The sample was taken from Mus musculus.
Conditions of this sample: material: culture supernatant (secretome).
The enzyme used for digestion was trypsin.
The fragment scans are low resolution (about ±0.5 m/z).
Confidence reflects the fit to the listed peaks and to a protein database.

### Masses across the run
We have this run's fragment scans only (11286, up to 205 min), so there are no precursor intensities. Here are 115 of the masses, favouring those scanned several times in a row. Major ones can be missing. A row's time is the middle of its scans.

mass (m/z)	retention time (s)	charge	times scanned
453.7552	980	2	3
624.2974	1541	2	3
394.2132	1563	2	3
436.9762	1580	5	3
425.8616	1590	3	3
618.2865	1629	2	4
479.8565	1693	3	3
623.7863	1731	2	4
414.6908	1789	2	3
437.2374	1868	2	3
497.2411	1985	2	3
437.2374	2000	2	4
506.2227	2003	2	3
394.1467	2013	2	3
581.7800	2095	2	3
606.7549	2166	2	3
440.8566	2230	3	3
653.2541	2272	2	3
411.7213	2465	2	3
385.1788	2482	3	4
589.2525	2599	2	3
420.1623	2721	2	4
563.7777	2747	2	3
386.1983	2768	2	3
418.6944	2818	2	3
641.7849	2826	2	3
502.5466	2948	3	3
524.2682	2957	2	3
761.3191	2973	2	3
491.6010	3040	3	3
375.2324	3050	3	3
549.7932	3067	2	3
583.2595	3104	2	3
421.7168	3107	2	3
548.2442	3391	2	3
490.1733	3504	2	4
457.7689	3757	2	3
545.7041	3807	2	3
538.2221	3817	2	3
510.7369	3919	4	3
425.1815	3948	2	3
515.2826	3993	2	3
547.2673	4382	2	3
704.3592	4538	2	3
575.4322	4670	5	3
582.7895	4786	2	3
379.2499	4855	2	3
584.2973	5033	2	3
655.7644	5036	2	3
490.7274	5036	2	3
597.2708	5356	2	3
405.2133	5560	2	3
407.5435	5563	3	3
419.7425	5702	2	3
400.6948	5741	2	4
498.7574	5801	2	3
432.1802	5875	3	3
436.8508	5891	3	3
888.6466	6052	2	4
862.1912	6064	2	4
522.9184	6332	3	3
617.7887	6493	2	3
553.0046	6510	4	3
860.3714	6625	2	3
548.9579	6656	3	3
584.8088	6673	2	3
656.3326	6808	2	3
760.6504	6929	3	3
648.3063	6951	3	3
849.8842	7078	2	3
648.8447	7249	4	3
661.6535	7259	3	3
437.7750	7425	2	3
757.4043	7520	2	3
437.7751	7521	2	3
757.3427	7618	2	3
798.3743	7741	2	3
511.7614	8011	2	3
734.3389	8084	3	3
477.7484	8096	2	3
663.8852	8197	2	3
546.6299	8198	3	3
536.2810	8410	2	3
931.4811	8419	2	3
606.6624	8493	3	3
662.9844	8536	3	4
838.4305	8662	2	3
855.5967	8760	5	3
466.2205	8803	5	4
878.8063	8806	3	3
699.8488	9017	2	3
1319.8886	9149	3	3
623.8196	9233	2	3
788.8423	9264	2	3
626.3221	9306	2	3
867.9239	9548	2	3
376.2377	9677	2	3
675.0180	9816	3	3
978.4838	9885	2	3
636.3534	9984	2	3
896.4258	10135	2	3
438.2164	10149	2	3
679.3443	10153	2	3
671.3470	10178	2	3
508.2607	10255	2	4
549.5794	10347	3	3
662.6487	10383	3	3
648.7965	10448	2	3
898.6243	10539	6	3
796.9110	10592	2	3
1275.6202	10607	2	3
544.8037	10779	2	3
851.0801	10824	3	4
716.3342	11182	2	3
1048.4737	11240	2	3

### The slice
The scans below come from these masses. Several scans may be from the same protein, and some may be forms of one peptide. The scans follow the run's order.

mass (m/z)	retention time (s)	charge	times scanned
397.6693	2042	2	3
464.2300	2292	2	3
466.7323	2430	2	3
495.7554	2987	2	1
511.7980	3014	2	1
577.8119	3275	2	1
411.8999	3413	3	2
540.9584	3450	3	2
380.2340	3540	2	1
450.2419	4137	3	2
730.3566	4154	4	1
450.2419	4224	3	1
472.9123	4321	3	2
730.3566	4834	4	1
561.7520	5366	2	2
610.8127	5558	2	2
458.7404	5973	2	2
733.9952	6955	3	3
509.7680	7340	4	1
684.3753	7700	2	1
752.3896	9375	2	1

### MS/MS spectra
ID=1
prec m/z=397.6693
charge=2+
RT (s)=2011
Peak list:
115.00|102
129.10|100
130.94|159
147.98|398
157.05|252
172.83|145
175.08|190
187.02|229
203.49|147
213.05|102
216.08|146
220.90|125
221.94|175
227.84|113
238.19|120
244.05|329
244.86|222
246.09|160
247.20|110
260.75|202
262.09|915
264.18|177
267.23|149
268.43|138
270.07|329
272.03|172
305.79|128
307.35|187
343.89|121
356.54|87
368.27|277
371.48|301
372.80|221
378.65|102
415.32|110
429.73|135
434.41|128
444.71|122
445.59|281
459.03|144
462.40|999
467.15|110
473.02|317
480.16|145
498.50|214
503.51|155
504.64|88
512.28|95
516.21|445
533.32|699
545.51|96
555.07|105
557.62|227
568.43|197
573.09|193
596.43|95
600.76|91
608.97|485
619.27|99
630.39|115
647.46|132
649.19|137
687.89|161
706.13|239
Fragment annotation:
y1+ 147.98
y2+ 262.09
y4+ 480.16
b2+ 187.02
b4+ 462.40
b5+ 533.32
Call: ADQFANE
Est. probability: 95%

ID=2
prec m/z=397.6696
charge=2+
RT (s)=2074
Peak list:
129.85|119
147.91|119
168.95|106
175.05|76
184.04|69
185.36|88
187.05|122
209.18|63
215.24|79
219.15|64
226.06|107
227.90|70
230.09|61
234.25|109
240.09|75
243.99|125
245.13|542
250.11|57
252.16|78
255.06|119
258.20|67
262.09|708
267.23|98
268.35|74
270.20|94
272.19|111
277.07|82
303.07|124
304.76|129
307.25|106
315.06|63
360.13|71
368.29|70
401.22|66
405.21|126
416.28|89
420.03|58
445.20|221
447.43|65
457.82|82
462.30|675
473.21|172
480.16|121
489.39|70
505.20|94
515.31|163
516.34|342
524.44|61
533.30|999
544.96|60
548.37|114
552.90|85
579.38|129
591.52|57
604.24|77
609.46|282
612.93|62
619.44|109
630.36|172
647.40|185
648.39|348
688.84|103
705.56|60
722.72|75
The same precursor as scan 1. Recurring here: that scan's b2+, b4+, b5+, y1+, y2+ and y4+.
Fragment annotation:
y1+ 147.91
y2+ 262.09
y4+ 480.16
b2+ 187.05
b4+ 462.30
b5+ 533.30
b6+ 647.40
y2-H2O+ 243.99
b2-H2O+ 168.95
b4-NH3+ 445.20
b5-H2O+ 515.31
Call: ADQFANE
Est. probability: 98%

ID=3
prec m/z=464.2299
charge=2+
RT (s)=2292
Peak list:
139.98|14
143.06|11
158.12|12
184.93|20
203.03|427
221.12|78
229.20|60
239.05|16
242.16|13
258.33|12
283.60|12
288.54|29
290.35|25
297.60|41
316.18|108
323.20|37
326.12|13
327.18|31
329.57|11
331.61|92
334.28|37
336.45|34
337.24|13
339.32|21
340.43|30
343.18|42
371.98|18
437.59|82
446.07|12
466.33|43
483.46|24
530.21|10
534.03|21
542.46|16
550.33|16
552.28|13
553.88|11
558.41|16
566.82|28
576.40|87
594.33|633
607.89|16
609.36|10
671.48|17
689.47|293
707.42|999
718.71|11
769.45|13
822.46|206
Fragment annotation:
b4+ 466.33
b5+ 594.33
b6+ 707.42
b7+ 822.46
y2-H2O+ 203.03
y3-H2O+ 316.18
y5+ or b5-H2O+ 576.40
y6+ or b6-H2O+ 689.47
Call: HTLNQIDS
Est. probability: 99%

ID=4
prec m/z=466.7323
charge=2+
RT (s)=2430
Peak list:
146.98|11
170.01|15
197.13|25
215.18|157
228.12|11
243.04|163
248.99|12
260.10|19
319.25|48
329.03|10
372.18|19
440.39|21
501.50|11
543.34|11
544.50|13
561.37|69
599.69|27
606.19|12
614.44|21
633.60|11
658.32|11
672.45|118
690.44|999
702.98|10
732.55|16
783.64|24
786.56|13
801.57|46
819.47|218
Fragment annotation:
y3+ 319.25
y5+ 561.37
y6+ 690.44
y7+ 819.47
b2+ 243.04
b5+ 614.44
y6-H2O+ 672.45
y7-H2O+ 801.57
a2+ 215.18
Call: LEELEDGK
Est. probability: 95%

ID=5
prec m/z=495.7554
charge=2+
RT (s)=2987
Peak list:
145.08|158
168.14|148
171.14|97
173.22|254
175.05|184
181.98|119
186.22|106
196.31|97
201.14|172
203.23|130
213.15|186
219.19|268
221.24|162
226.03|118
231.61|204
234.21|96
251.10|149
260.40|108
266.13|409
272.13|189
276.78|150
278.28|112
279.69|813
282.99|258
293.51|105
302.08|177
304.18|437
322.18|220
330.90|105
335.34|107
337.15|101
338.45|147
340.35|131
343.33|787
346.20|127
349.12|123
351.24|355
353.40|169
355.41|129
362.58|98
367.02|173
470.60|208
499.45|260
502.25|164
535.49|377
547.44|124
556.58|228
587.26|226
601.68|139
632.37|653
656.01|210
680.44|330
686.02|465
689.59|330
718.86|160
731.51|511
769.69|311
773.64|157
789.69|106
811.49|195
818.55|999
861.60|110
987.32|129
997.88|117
Fragment annotation:
y3+ 343.33
y7+ 731.51
y8+ 818.55
b2+ 173.22
b6-H2O+ 499.45
Call: TASSGLMAPR
Est. probability: 98%

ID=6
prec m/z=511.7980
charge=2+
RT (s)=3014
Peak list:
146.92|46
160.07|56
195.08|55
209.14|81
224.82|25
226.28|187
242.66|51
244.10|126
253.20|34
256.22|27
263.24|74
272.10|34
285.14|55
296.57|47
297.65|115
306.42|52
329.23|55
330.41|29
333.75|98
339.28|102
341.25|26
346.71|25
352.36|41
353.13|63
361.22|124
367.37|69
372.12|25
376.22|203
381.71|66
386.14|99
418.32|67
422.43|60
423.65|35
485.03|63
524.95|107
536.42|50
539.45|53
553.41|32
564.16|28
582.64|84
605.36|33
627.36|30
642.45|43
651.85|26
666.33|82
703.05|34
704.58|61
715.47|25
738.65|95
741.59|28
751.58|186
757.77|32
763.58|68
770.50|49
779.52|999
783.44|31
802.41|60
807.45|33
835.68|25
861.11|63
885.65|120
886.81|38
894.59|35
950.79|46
Fragment annotation:
y2+ 244.10
y6+ 582.64
y7+ 738.65
y8+ 885.65
b2+ 285.14
b6+ 666.33
b6++ 333.75
b7+ 779.52
y2-H2O+ 226.28
y3-H2O+ 339.28
a7+ 751.58
y8+ 13C 886.81
Call: HFRPAGLPK
Est. probability: 99%

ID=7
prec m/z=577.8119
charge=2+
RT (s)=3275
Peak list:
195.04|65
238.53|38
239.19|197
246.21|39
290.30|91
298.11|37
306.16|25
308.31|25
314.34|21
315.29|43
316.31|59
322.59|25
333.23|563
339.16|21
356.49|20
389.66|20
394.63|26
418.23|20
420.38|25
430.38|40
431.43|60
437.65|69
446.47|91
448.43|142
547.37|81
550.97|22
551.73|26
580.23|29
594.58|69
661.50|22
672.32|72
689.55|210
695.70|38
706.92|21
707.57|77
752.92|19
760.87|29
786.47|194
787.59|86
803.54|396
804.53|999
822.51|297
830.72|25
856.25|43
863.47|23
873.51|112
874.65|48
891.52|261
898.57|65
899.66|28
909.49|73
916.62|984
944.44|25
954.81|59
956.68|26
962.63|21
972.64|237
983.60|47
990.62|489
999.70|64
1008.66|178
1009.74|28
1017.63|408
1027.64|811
Relative to scan 3, the neutral mass is about 227.16 Da heavier. The peaks in common include scan 3's b5+, b6+ and b7+.
Fragment annotation:
y2+ 246.21
y3+ 333.23
y6+ 689.55
y7+ 803.54
y8+ 916.62
y9+ 1017.63
b2+ 239.19
b5+ 594.58
b6+ 707.57
b7+ 822.51
b8+ 909.49
b9+ 1008.66
y3-H2O+ 315.29
y3-NH3+ 316.31
y4-H2O+ 430.38
y7-NH3+ 786.47
y8-H2O+ 898.57
y9-H2O+ 999.70
b7-H2O+ 804.53
b8-H2O+ 891.52
b8-H2O++ 446.47
b9-H2O+ 990.62
y4+ or b4-H2O+ 448.43
y7-NH3+ 13C 787.59
b9+ 13C 1009.74
Call: HTLNQIDSVK
Est. probability: 99%

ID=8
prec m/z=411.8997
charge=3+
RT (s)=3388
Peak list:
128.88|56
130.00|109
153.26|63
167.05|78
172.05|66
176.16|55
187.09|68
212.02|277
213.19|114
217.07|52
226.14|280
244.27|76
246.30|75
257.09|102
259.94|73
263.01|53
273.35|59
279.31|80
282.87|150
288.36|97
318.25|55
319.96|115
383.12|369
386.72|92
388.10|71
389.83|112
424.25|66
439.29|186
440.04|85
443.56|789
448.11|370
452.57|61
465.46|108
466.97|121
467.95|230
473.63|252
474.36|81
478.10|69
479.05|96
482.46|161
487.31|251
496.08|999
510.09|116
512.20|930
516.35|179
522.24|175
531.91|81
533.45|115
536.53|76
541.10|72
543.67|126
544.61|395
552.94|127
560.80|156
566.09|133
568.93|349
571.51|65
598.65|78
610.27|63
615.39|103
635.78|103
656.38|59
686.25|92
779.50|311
Fragment annotation:
y2+ 244.27
y8++ 443.56
y9++ 512.20
y10++ 568.93
b2+ 212.02
b8++ 439.29
b10++ 544.61
y1-NH3+ 130.00
y2-H2O+ 226.14
b9++ or b4+ 496.08
Call: PNHFRPAGLPK
Est. probability: 99%

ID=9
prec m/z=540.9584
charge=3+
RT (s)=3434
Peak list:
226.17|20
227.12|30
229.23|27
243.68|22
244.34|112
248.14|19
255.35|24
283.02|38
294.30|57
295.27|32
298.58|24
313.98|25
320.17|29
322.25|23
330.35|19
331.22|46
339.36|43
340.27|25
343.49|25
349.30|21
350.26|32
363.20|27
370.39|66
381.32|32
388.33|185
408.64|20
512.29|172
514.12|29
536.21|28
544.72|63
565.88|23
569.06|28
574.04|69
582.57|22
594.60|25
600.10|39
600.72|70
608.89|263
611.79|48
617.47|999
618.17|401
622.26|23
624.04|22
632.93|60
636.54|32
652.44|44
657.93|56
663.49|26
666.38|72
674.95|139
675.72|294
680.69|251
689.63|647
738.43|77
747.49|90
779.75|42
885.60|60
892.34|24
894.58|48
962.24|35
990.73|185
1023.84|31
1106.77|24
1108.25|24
Relative to scan 6, the neutral mass is about 598.27 Da heavier. The peaks in common include that scan's y2+, y6+ and y8+. Moved by the same mass, divided by the ion's charge: that scan's b6++ to 632.93 (b12++ here).
Fragment annotation:
y2+ 244.34
y6+ 582.57
y8+ 885.60
y11++ 617.47
y12++ 674.95
b4+ 388.33
b12++ 632.93
b13++ 689.63
y3-H2O+ 339.36
b13-H2O++ 680.69
y14+++ or y9++ 512.29
Call: SGKDPNHFRPAGLPK
Est. probability: 99%

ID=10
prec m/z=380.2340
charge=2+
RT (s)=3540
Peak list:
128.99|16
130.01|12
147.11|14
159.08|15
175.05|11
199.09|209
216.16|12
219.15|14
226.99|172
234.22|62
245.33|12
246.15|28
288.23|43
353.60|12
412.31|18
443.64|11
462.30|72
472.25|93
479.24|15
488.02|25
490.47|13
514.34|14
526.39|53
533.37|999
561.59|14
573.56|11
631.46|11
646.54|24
Fragment annotation:
y2+ 234.22
y4+ 462.30
y5+ 533.37
y6+ 646.54
b5+ 526.39
a2+ 199.09
Call: LIAIDSK
Est. probability: 99%

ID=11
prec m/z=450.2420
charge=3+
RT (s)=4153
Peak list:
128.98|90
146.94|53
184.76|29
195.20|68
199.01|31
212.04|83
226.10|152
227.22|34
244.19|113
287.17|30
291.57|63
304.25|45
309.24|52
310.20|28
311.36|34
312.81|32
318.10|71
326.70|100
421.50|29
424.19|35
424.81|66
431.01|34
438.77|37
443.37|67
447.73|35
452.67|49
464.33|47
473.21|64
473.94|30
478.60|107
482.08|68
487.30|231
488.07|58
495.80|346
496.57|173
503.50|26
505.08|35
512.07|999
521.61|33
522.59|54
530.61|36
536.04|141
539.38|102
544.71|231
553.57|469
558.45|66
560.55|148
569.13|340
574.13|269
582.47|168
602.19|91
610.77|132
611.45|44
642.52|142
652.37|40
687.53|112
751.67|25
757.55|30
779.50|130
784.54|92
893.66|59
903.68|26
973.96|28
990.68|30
Compared with scan 8, the neutral mass is about 115.03 Da heavier. The peaks in common include that scan's y2+, y8++, y9++ and y10++. Moved by the same mass, divided by the ion's charge: that scan's b10++ to 602.19 (b11++ here).
Fragment annotation:
y1+ 146.94
y2+ 244.19
y6++ 291.57
y8++ 443.37
y9++ 512.07
y10++ 569.13
b10++ 553.57
b11++ 602.19
y1-H2O+ 128.98
y2-H2O+ 226.10
b10-NH3++ or b10-H2O++ 544.71
Call: DPNHFRPAGLPK
Est. probability: 99%

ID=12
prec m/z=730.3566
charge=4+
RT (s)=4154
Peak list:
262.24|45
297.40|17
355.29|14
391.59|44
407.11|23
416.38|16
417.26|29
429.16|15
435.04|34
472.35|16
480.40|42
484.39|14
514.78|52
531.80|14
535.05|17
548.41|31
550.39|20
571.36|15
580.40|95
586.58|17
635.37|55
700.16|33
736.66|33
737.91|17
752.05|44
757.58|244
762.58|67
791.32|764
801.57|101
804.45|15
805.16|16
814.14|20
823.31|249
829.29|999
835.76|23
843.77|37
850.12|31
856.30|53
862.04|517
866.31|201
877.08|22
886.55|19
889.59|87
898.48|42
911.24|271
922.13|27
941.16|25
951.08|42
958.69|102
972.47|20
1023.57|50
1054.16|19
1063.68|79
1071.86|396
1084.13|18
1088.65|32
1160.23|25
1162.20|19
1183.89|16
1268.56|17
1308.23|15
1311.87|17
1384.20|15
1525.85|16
Fragment annotation:
y2+ 262.24
y5+ 635.37
y8++ 480.40
y9+ 1088.65
y10++ 580.40
y14++ 801.57
y15++ 866.31
y17++ 958.69
y19++ 1071.86
y20+++ 757.58
y21+++ 791.32
y23+++ 862.04
y24+++ 911.24
b5+ 548.41
b4-H2O+ 417.26
Call: TSM[Oxidation]VITKPEGQEQSQVAEKPVEDESR
Est. probability: 99%

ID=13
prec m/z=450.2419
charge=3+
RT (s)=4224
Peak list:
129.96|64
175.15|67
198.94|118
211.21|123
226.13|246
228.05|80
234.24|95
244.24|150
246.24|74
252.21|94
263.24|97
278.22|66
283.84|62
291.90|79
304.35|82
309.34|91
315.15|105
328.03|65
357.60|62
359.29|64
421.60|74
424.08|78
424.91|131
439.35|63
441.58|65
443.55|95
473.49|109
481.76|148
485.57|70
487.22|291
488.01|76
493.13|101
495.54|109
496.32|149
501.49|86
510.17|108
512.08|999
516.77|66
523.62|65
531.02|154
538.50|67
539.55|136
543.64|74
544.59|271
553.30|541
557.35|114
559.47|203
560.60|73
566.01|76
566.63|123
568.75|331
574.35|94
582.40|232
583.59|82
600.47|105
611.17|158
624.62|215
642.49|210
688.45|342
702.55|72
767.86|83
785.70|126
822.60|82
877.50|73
Same precursor as scan 11. Shared peaks include that scan's b10++, y2+, y6++, y8++, y9++ and y10++.
Fragment annotation:
y2+ 244.24
y6+ 582.40
y6++ 291.90
y8++ 443.55
y9++ 512.08
y10++ 568.75
b5+ 611.17
b10++ 553.30
y2-H2O+ 226.13
y6+ 13C 583.59
Call: DPNHFRPAGLPK
Est. probability: 99%

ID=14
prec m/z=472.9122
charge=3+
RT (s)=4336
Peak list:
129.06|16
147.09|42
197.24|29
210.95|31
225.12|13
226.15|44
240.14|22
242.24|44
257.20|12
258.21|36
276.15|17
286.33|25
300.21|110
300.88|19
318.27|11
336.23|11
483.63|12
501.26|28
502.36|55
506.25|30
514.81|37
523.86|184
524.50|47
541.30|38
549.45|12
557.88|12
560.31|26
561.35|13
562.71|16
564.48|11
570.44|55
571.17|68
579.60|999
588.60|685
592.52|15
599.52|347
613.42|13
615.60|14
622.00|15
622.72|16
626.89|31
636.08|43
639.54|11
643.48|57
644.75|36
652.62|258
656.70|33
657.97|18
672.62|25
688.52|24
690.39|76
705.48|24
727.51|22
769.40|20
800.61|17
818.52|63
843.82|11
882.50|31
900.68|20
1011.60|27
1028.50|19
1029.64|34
Fragment annotation:
y1+ 147.09
y12++ 652.62
b3+ 300.21
b10++ 514.81
b11++ 579.60
b12++ 636.08
y2-H2O+ 242.24
b11-H2O++ 570.44
b12-H2O++ 626.89
Call: LDALENLSGDELK
Est. probability: 90%
Also possible: EDDVGTGAGLLEIK 5%

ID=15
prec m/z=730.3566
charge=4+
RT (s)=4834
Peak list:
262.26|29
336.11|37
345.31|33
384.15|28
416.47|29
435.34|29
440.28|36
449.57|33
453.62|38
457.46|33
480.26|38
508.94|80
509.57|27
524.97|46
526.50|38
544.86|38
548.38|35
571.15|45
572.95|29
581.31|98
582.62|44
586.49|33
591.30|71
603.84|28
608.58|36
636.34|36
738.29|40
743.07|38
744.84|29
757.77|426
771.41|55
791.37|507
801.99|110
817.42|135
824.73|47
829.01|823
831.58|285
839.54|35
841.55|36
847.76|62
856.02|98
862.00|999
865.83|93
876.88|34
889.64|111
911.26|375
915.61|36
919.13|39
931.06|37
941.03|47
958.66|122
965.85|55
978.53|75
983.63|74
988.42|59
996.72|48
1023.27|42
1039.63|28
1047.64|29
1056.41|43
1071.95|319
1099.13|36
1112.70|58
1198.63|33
The same precursor as scan 12, but 11 min later. The peaks in common include that scan's b5+, y2+, y15++, y17++, y19++, y21+++, y23+++ and y24+++.
Fragment annotation:
y2+ 262.26
y15++ 865.83
y17++ 958.66
y19++ 1071.95
y21+++ 791.37
y22+++ 829.01
y23+++ 862.00
y24+++ 911.26
b3+ 336.11
b4+ 435.34
b5+ 548.38
y23-H2O+++ 856.02
y20+++ or b14-H2O++ 757.77
Call: TSM[Oxidation]VITKPEGQEQSQVAEKPVEDESR
Est. probability: 99%

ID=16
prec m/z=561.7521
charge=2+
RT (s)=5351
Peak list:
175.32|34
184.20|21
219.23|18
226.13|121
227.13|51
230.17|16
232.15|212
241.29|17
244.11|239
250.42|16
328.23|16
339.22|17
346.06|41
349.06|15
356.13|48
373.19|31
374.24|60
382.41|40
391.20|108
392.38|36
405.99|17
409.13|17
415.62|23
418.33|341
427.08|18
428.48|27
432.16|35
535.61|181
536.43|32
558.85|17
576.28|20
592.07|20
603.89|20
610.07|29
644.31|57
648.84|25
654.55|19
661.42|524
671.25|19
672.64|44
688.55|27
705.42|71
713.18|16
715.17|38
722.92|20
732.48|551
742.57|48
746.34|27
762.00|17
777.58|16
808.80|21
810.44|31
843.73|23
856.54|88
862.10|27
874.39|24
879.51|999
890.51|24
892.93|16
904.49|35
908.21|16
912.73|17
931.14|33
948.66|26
Fragment annotation:
y1+ 175.32
y2+ 232.15
y3+ 418.33
y5+ 661.42
y6+ 732.48
y7+ 879.51
b2+ 244.11
b3+ 391.20
b6+ 705.42
y5-NH3+ 644.31
b2-H2O+ 226.13
b3-H2O+ 373.19
b3-NH3+ 374.24
b7-NH3+ 874.39
b3+ 13C 392.38
Call: DQFANEWGR
Est. probability: 99%

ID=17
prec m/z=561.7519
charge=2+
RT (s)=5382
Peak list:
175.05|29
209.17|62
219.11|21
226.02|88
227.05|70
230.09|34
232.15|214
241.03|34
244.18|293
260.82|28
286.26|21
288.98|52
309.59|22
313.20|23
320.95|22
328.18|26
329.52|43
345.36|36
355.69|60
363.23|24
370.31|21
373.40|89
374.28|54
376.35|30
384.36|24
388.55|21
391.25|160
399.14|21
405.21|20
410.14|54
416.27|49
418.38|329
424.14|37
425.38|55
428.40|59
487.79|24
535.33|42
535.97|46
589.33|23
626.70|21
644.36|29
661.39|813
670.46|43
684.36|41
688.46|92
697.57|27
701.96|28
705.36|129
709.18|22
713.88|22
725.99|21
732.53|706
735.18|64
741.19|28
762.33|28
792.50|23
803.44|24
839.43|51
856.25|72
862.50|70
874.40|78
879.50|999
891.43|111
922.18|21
Same precursor as scan 16. Shared peaks include scan 16's b2+, b3+, b6+, y2+, y3+, y5+, y6+ and y7+.
Fragment annotation:
y2+ 232.15
y3+ 418.38
y5+ 661.39
y6+ 732.53
y7+ 879.50
b2+ 244.18
b3+ 391.25
b6+ 705.36
b7+ 891.43
y5-NH3+ 644.36
y7-NH3+ 862.50
b2-H2O+ 226.02
b6-NH3+ 688.46
b7-NH3+ 874.40
a3+ 363.23
Call: DQFANEWGR
Est. probability: 99%

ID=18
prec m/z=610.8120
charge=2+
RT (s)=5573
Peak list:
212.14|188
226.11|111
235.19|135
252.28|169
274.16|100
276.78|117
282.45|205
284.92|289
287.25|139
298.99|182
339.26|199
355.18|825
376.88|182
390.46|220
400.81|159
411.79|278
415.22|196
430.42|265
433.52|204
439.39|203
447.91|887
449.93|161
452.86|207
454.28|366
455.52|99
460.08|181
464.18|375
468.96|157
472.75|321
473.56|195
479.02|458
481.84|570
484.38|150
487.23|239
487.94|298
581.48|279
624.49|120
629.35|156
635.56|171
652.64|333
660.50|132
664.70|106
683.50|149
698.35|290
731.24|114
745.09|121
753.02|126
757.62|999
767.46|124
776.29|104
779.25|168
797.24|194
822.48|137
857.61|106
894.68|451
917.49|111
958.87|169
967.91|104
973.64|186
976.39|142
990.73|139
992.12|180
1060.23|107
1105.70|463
Fragment annotation:
y5+ 454.28
y7+ 757.62
y8+ 894.68
y8++ 447.91
y10+ 1105.70
b4+ 464.18
b6+ 767.46
y4-H2O+ 339.26
b8-H2O+ 917.49
Call: DPNHFRPAGLP
Est. probability: 90%

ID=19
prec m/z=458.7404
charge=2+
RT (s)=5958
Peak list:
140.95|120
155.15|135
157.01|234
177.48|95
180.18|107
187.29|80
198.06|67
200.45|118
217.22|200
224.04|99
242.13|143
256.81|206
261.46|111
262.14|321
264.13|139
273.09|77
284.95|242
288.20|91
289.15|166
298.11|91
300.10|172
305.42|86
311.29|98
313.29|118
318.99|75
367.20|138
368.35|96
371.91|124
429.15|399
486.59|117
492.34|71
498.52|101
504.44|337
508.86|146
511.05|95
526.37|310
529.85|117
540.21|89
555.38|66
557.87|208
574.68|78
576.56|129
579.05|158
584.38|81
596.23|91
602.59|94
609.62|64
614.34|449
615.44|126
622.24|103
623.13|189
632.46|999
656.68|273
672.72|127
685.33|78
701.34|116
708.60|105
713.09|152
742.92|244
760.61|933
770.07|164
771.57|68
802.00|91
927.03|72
Fragment annotation:
y2+ 262.14
y5+ 632.46
b5+ 526.37
y6-H2O+ 685.33
Call: NVALQEDK
Est. probability: 60%
Also possible: something else 40%

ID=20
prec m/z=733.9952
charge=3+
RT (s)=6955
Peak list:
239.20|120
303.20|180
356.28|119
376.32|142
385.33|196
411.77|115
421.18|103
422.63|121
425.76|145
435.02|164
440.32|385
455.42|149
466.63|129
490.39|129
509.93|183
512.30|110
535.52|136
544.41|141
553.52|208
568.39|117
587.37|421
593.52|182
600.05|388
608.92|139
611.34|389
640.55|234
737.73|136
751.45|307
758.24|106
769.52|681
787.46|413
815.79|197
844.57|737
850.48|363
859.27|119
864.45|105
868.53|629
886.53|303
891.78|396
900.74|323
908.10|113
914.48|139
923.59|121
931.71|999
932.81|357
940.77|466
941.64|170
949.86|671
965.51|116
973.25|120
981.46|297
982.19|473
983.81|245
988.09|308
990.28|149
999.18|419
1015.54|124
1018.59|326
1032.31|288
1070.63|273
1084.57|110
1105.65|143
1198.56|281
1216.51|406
Fragment annotation:
y3+ 303.20
y4+ 440.32
y5+ 587.37
y8+ 844.57
y9+ 931.71
y10+ 1018.59
y10++ 509.93
y11++ 593.52
y17++ 864.45
y18++ 908.10
y19++ 981.46
y20++ 1032.31
b2+ 239.20
b9+ 886.53
b10+ 1015.54
b19++ 999.18
y9-NH3+ 914.48
y12-H3PO4++ 608.92
b5-H2O+ 512.30
b6-H2O+ 611.34
b9-H2O+ 868.53
b11-H3PO4+ 1084.57
b18-H3PO4++ 900.74
y7-H2O+ or b8-H2O+ 769.52
y7+ or b8+ 787.46
b18++ or b19-H3PO4++ 949.86
y9+ 13C 932.81
Call: HTFSGVASVES[Phospho]SSGEAFHVGK
Est. probability: 90%

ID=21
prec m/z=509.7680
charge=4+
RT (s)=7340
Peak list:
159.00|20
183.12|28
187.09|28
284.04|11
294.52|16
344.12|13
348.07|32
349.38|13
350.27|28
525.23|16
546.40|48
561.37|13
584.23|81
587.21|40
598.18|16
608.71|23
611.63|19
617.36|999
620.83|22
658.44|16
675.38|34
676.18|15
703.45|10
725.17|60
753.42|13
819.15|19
Fragment annotation:
y5+ 587.21
y12++ 617.36
a2+ 187.09
Call: LTITDSDGATNSTTASLVIR
Est. probability: 60%
Also possible: something else 40%

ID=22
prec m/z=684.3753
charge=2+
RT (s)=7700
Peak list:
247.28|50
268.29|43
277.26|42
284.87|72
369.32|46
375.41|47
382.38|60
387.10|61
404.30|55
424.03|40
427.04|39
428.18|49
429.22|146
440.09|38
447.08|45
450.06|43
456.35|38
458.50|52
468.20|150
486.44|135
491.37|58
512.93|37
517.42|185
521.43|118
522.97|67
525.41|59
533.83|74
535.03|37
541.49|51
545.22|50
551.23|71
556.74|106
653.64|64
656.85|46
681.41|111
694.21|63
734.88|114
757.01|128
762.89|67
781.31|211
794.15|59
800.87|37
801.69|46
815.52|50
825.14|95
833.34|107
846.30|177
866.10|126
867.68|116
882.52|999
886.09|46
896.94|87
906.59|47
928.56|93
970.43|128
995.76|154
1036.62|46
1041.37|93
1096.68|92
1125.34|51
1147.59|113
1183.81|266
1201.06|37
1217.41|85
Fragment annotation:
y3+ 404.30
y4+ 517.42
y7+ 882.52
y8+ 995.76
y9+ 1096.68
y10+ 1183.81
b5+ 486.44
a5+ 458.50
Call: AISTLTTYLQEK
Est. probability: 99%

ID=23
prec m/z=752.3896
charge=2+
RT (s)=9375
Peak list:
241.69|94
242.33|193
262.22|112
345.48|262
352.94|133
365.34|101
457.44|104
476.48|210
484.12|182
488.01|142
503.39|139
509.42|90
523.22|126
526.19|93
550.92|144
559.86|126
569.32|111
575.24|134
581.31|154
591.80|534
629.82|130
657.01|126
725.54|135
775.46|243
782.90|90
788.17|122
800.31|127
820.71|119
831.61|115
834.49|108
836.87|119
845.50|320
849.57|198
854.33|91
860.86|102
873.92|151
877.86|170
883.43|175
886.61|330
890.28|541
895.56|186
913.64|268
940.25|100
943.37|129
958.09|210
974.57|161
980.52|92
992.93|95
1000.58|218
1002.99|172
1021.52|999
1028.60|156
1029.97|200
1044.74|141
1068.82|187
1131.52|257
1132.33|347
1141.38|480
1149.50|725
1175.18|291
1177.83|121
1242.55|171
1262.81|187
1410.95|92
Fragment annotation:
y2+ 262.22
y4+ 476.48
y7+ 775.46
y8+ 890.28
y9+ 1021.52
y10+ 1149.50
y11+ 1262.81
b3+ 242.33
b8+ 800.31
b9+ 913.64
b10+ 1028.60
b11+ 1141.38
b12+ 1242.55
y10-H2O+ 1131.52
b9-H2O+ 895.56
Call: GALLQMDAIDLTDK
Est. probability: 99%

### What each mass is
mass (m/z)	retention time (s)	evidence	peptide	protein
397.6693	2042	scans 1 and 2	ADQFANE	Saa3
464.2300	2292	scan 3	HTLNQIDS	AHSG of Bos taurus, a contaminant
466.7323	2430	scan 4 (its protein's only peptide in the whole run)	LEELEDGK	Rp1 (rests on one peptide)
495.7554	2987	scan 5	TASSGLMAPR	Atp6ap1
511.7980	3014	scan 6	HFRPAGLPK	Saa3
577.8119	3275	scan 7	HTLNQIDSVK	AHSG of Bos taurus, a contaminant
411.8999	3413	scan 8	PNHFRPAGLPK	Saa3
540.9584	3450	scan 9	SGKDPNHFRPAGLPK	Saa3
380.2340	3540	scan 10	LIAIDSK	C3 of Bos taurus, a contaminant
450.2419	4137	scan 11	DPNHFRPAGLPK	Saa3
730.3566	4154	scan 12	TSM[Oxidation]VITKPEGQEQSQVAEKPVEDESR	ITIH4 of Bos taurus, a contaminant
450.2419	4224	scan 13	DPNHFRPAGLPK	Saa3
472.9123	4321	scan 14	LDALENLSGDELK	Pycard
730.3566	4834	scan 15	TSM[Oxidation]VITKPEGQEQSQVAEKPVEDESR	ITIH4 of Bos taurus, a contaminant
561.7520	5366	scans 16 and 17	DQFANEWGR	Saa3
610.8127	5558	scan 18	DPNHFRPAGLP	Saa3
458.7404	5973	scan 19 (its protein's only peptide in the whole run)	NVALQEDK (uncertain)	Dnah10, if the peptide is right (rests on one peptide)
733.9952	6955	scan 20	HTFSGVASVES[Phospho]SSGEAFHVGK	AHSG of Bos taurus, a contaminant
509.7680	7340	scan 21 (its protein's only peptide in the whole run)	LTITDSDGATNSTTASLVIR (uncertain)	Kiaa0319, if the peptide is right (rests on one peptide)
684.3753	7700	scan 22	AISTLTTYLQEK	Atp6ap1
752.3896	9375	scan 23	GALLQMDAIDLTDK	Pycard

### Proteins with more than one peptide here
- Scans 1, 2, 6, 8, 9, 11, 13, 16, 17 and 18: 7 peptides of Serum amyloid A-3 protein (Saa3, P04918). These scans cover residues 96-120 of its 122 residues.
- Scans 3, 7 and 20: 3 peptides of Alpha-2-HS-glycoprotein (AHSG, P12763, Bos taurus), a common contaminant. These scans cover residues 58-67 and 313-333 of its 359 residues.
- Scans 5 and 22: 2 peptides of V-type proton ATPase subunit S1 (Atp6ap1, Q9R1Q9). These scans cover residues 134-145 and 178-187 of its 463 residues.
- Scans 14 and 23: 2 peptides of Apoptosis-associated speck-like protein containing a CARD (Pycard, Q9EPB4). These scans cover residues 9-21 and 42-55 of its 193 residues.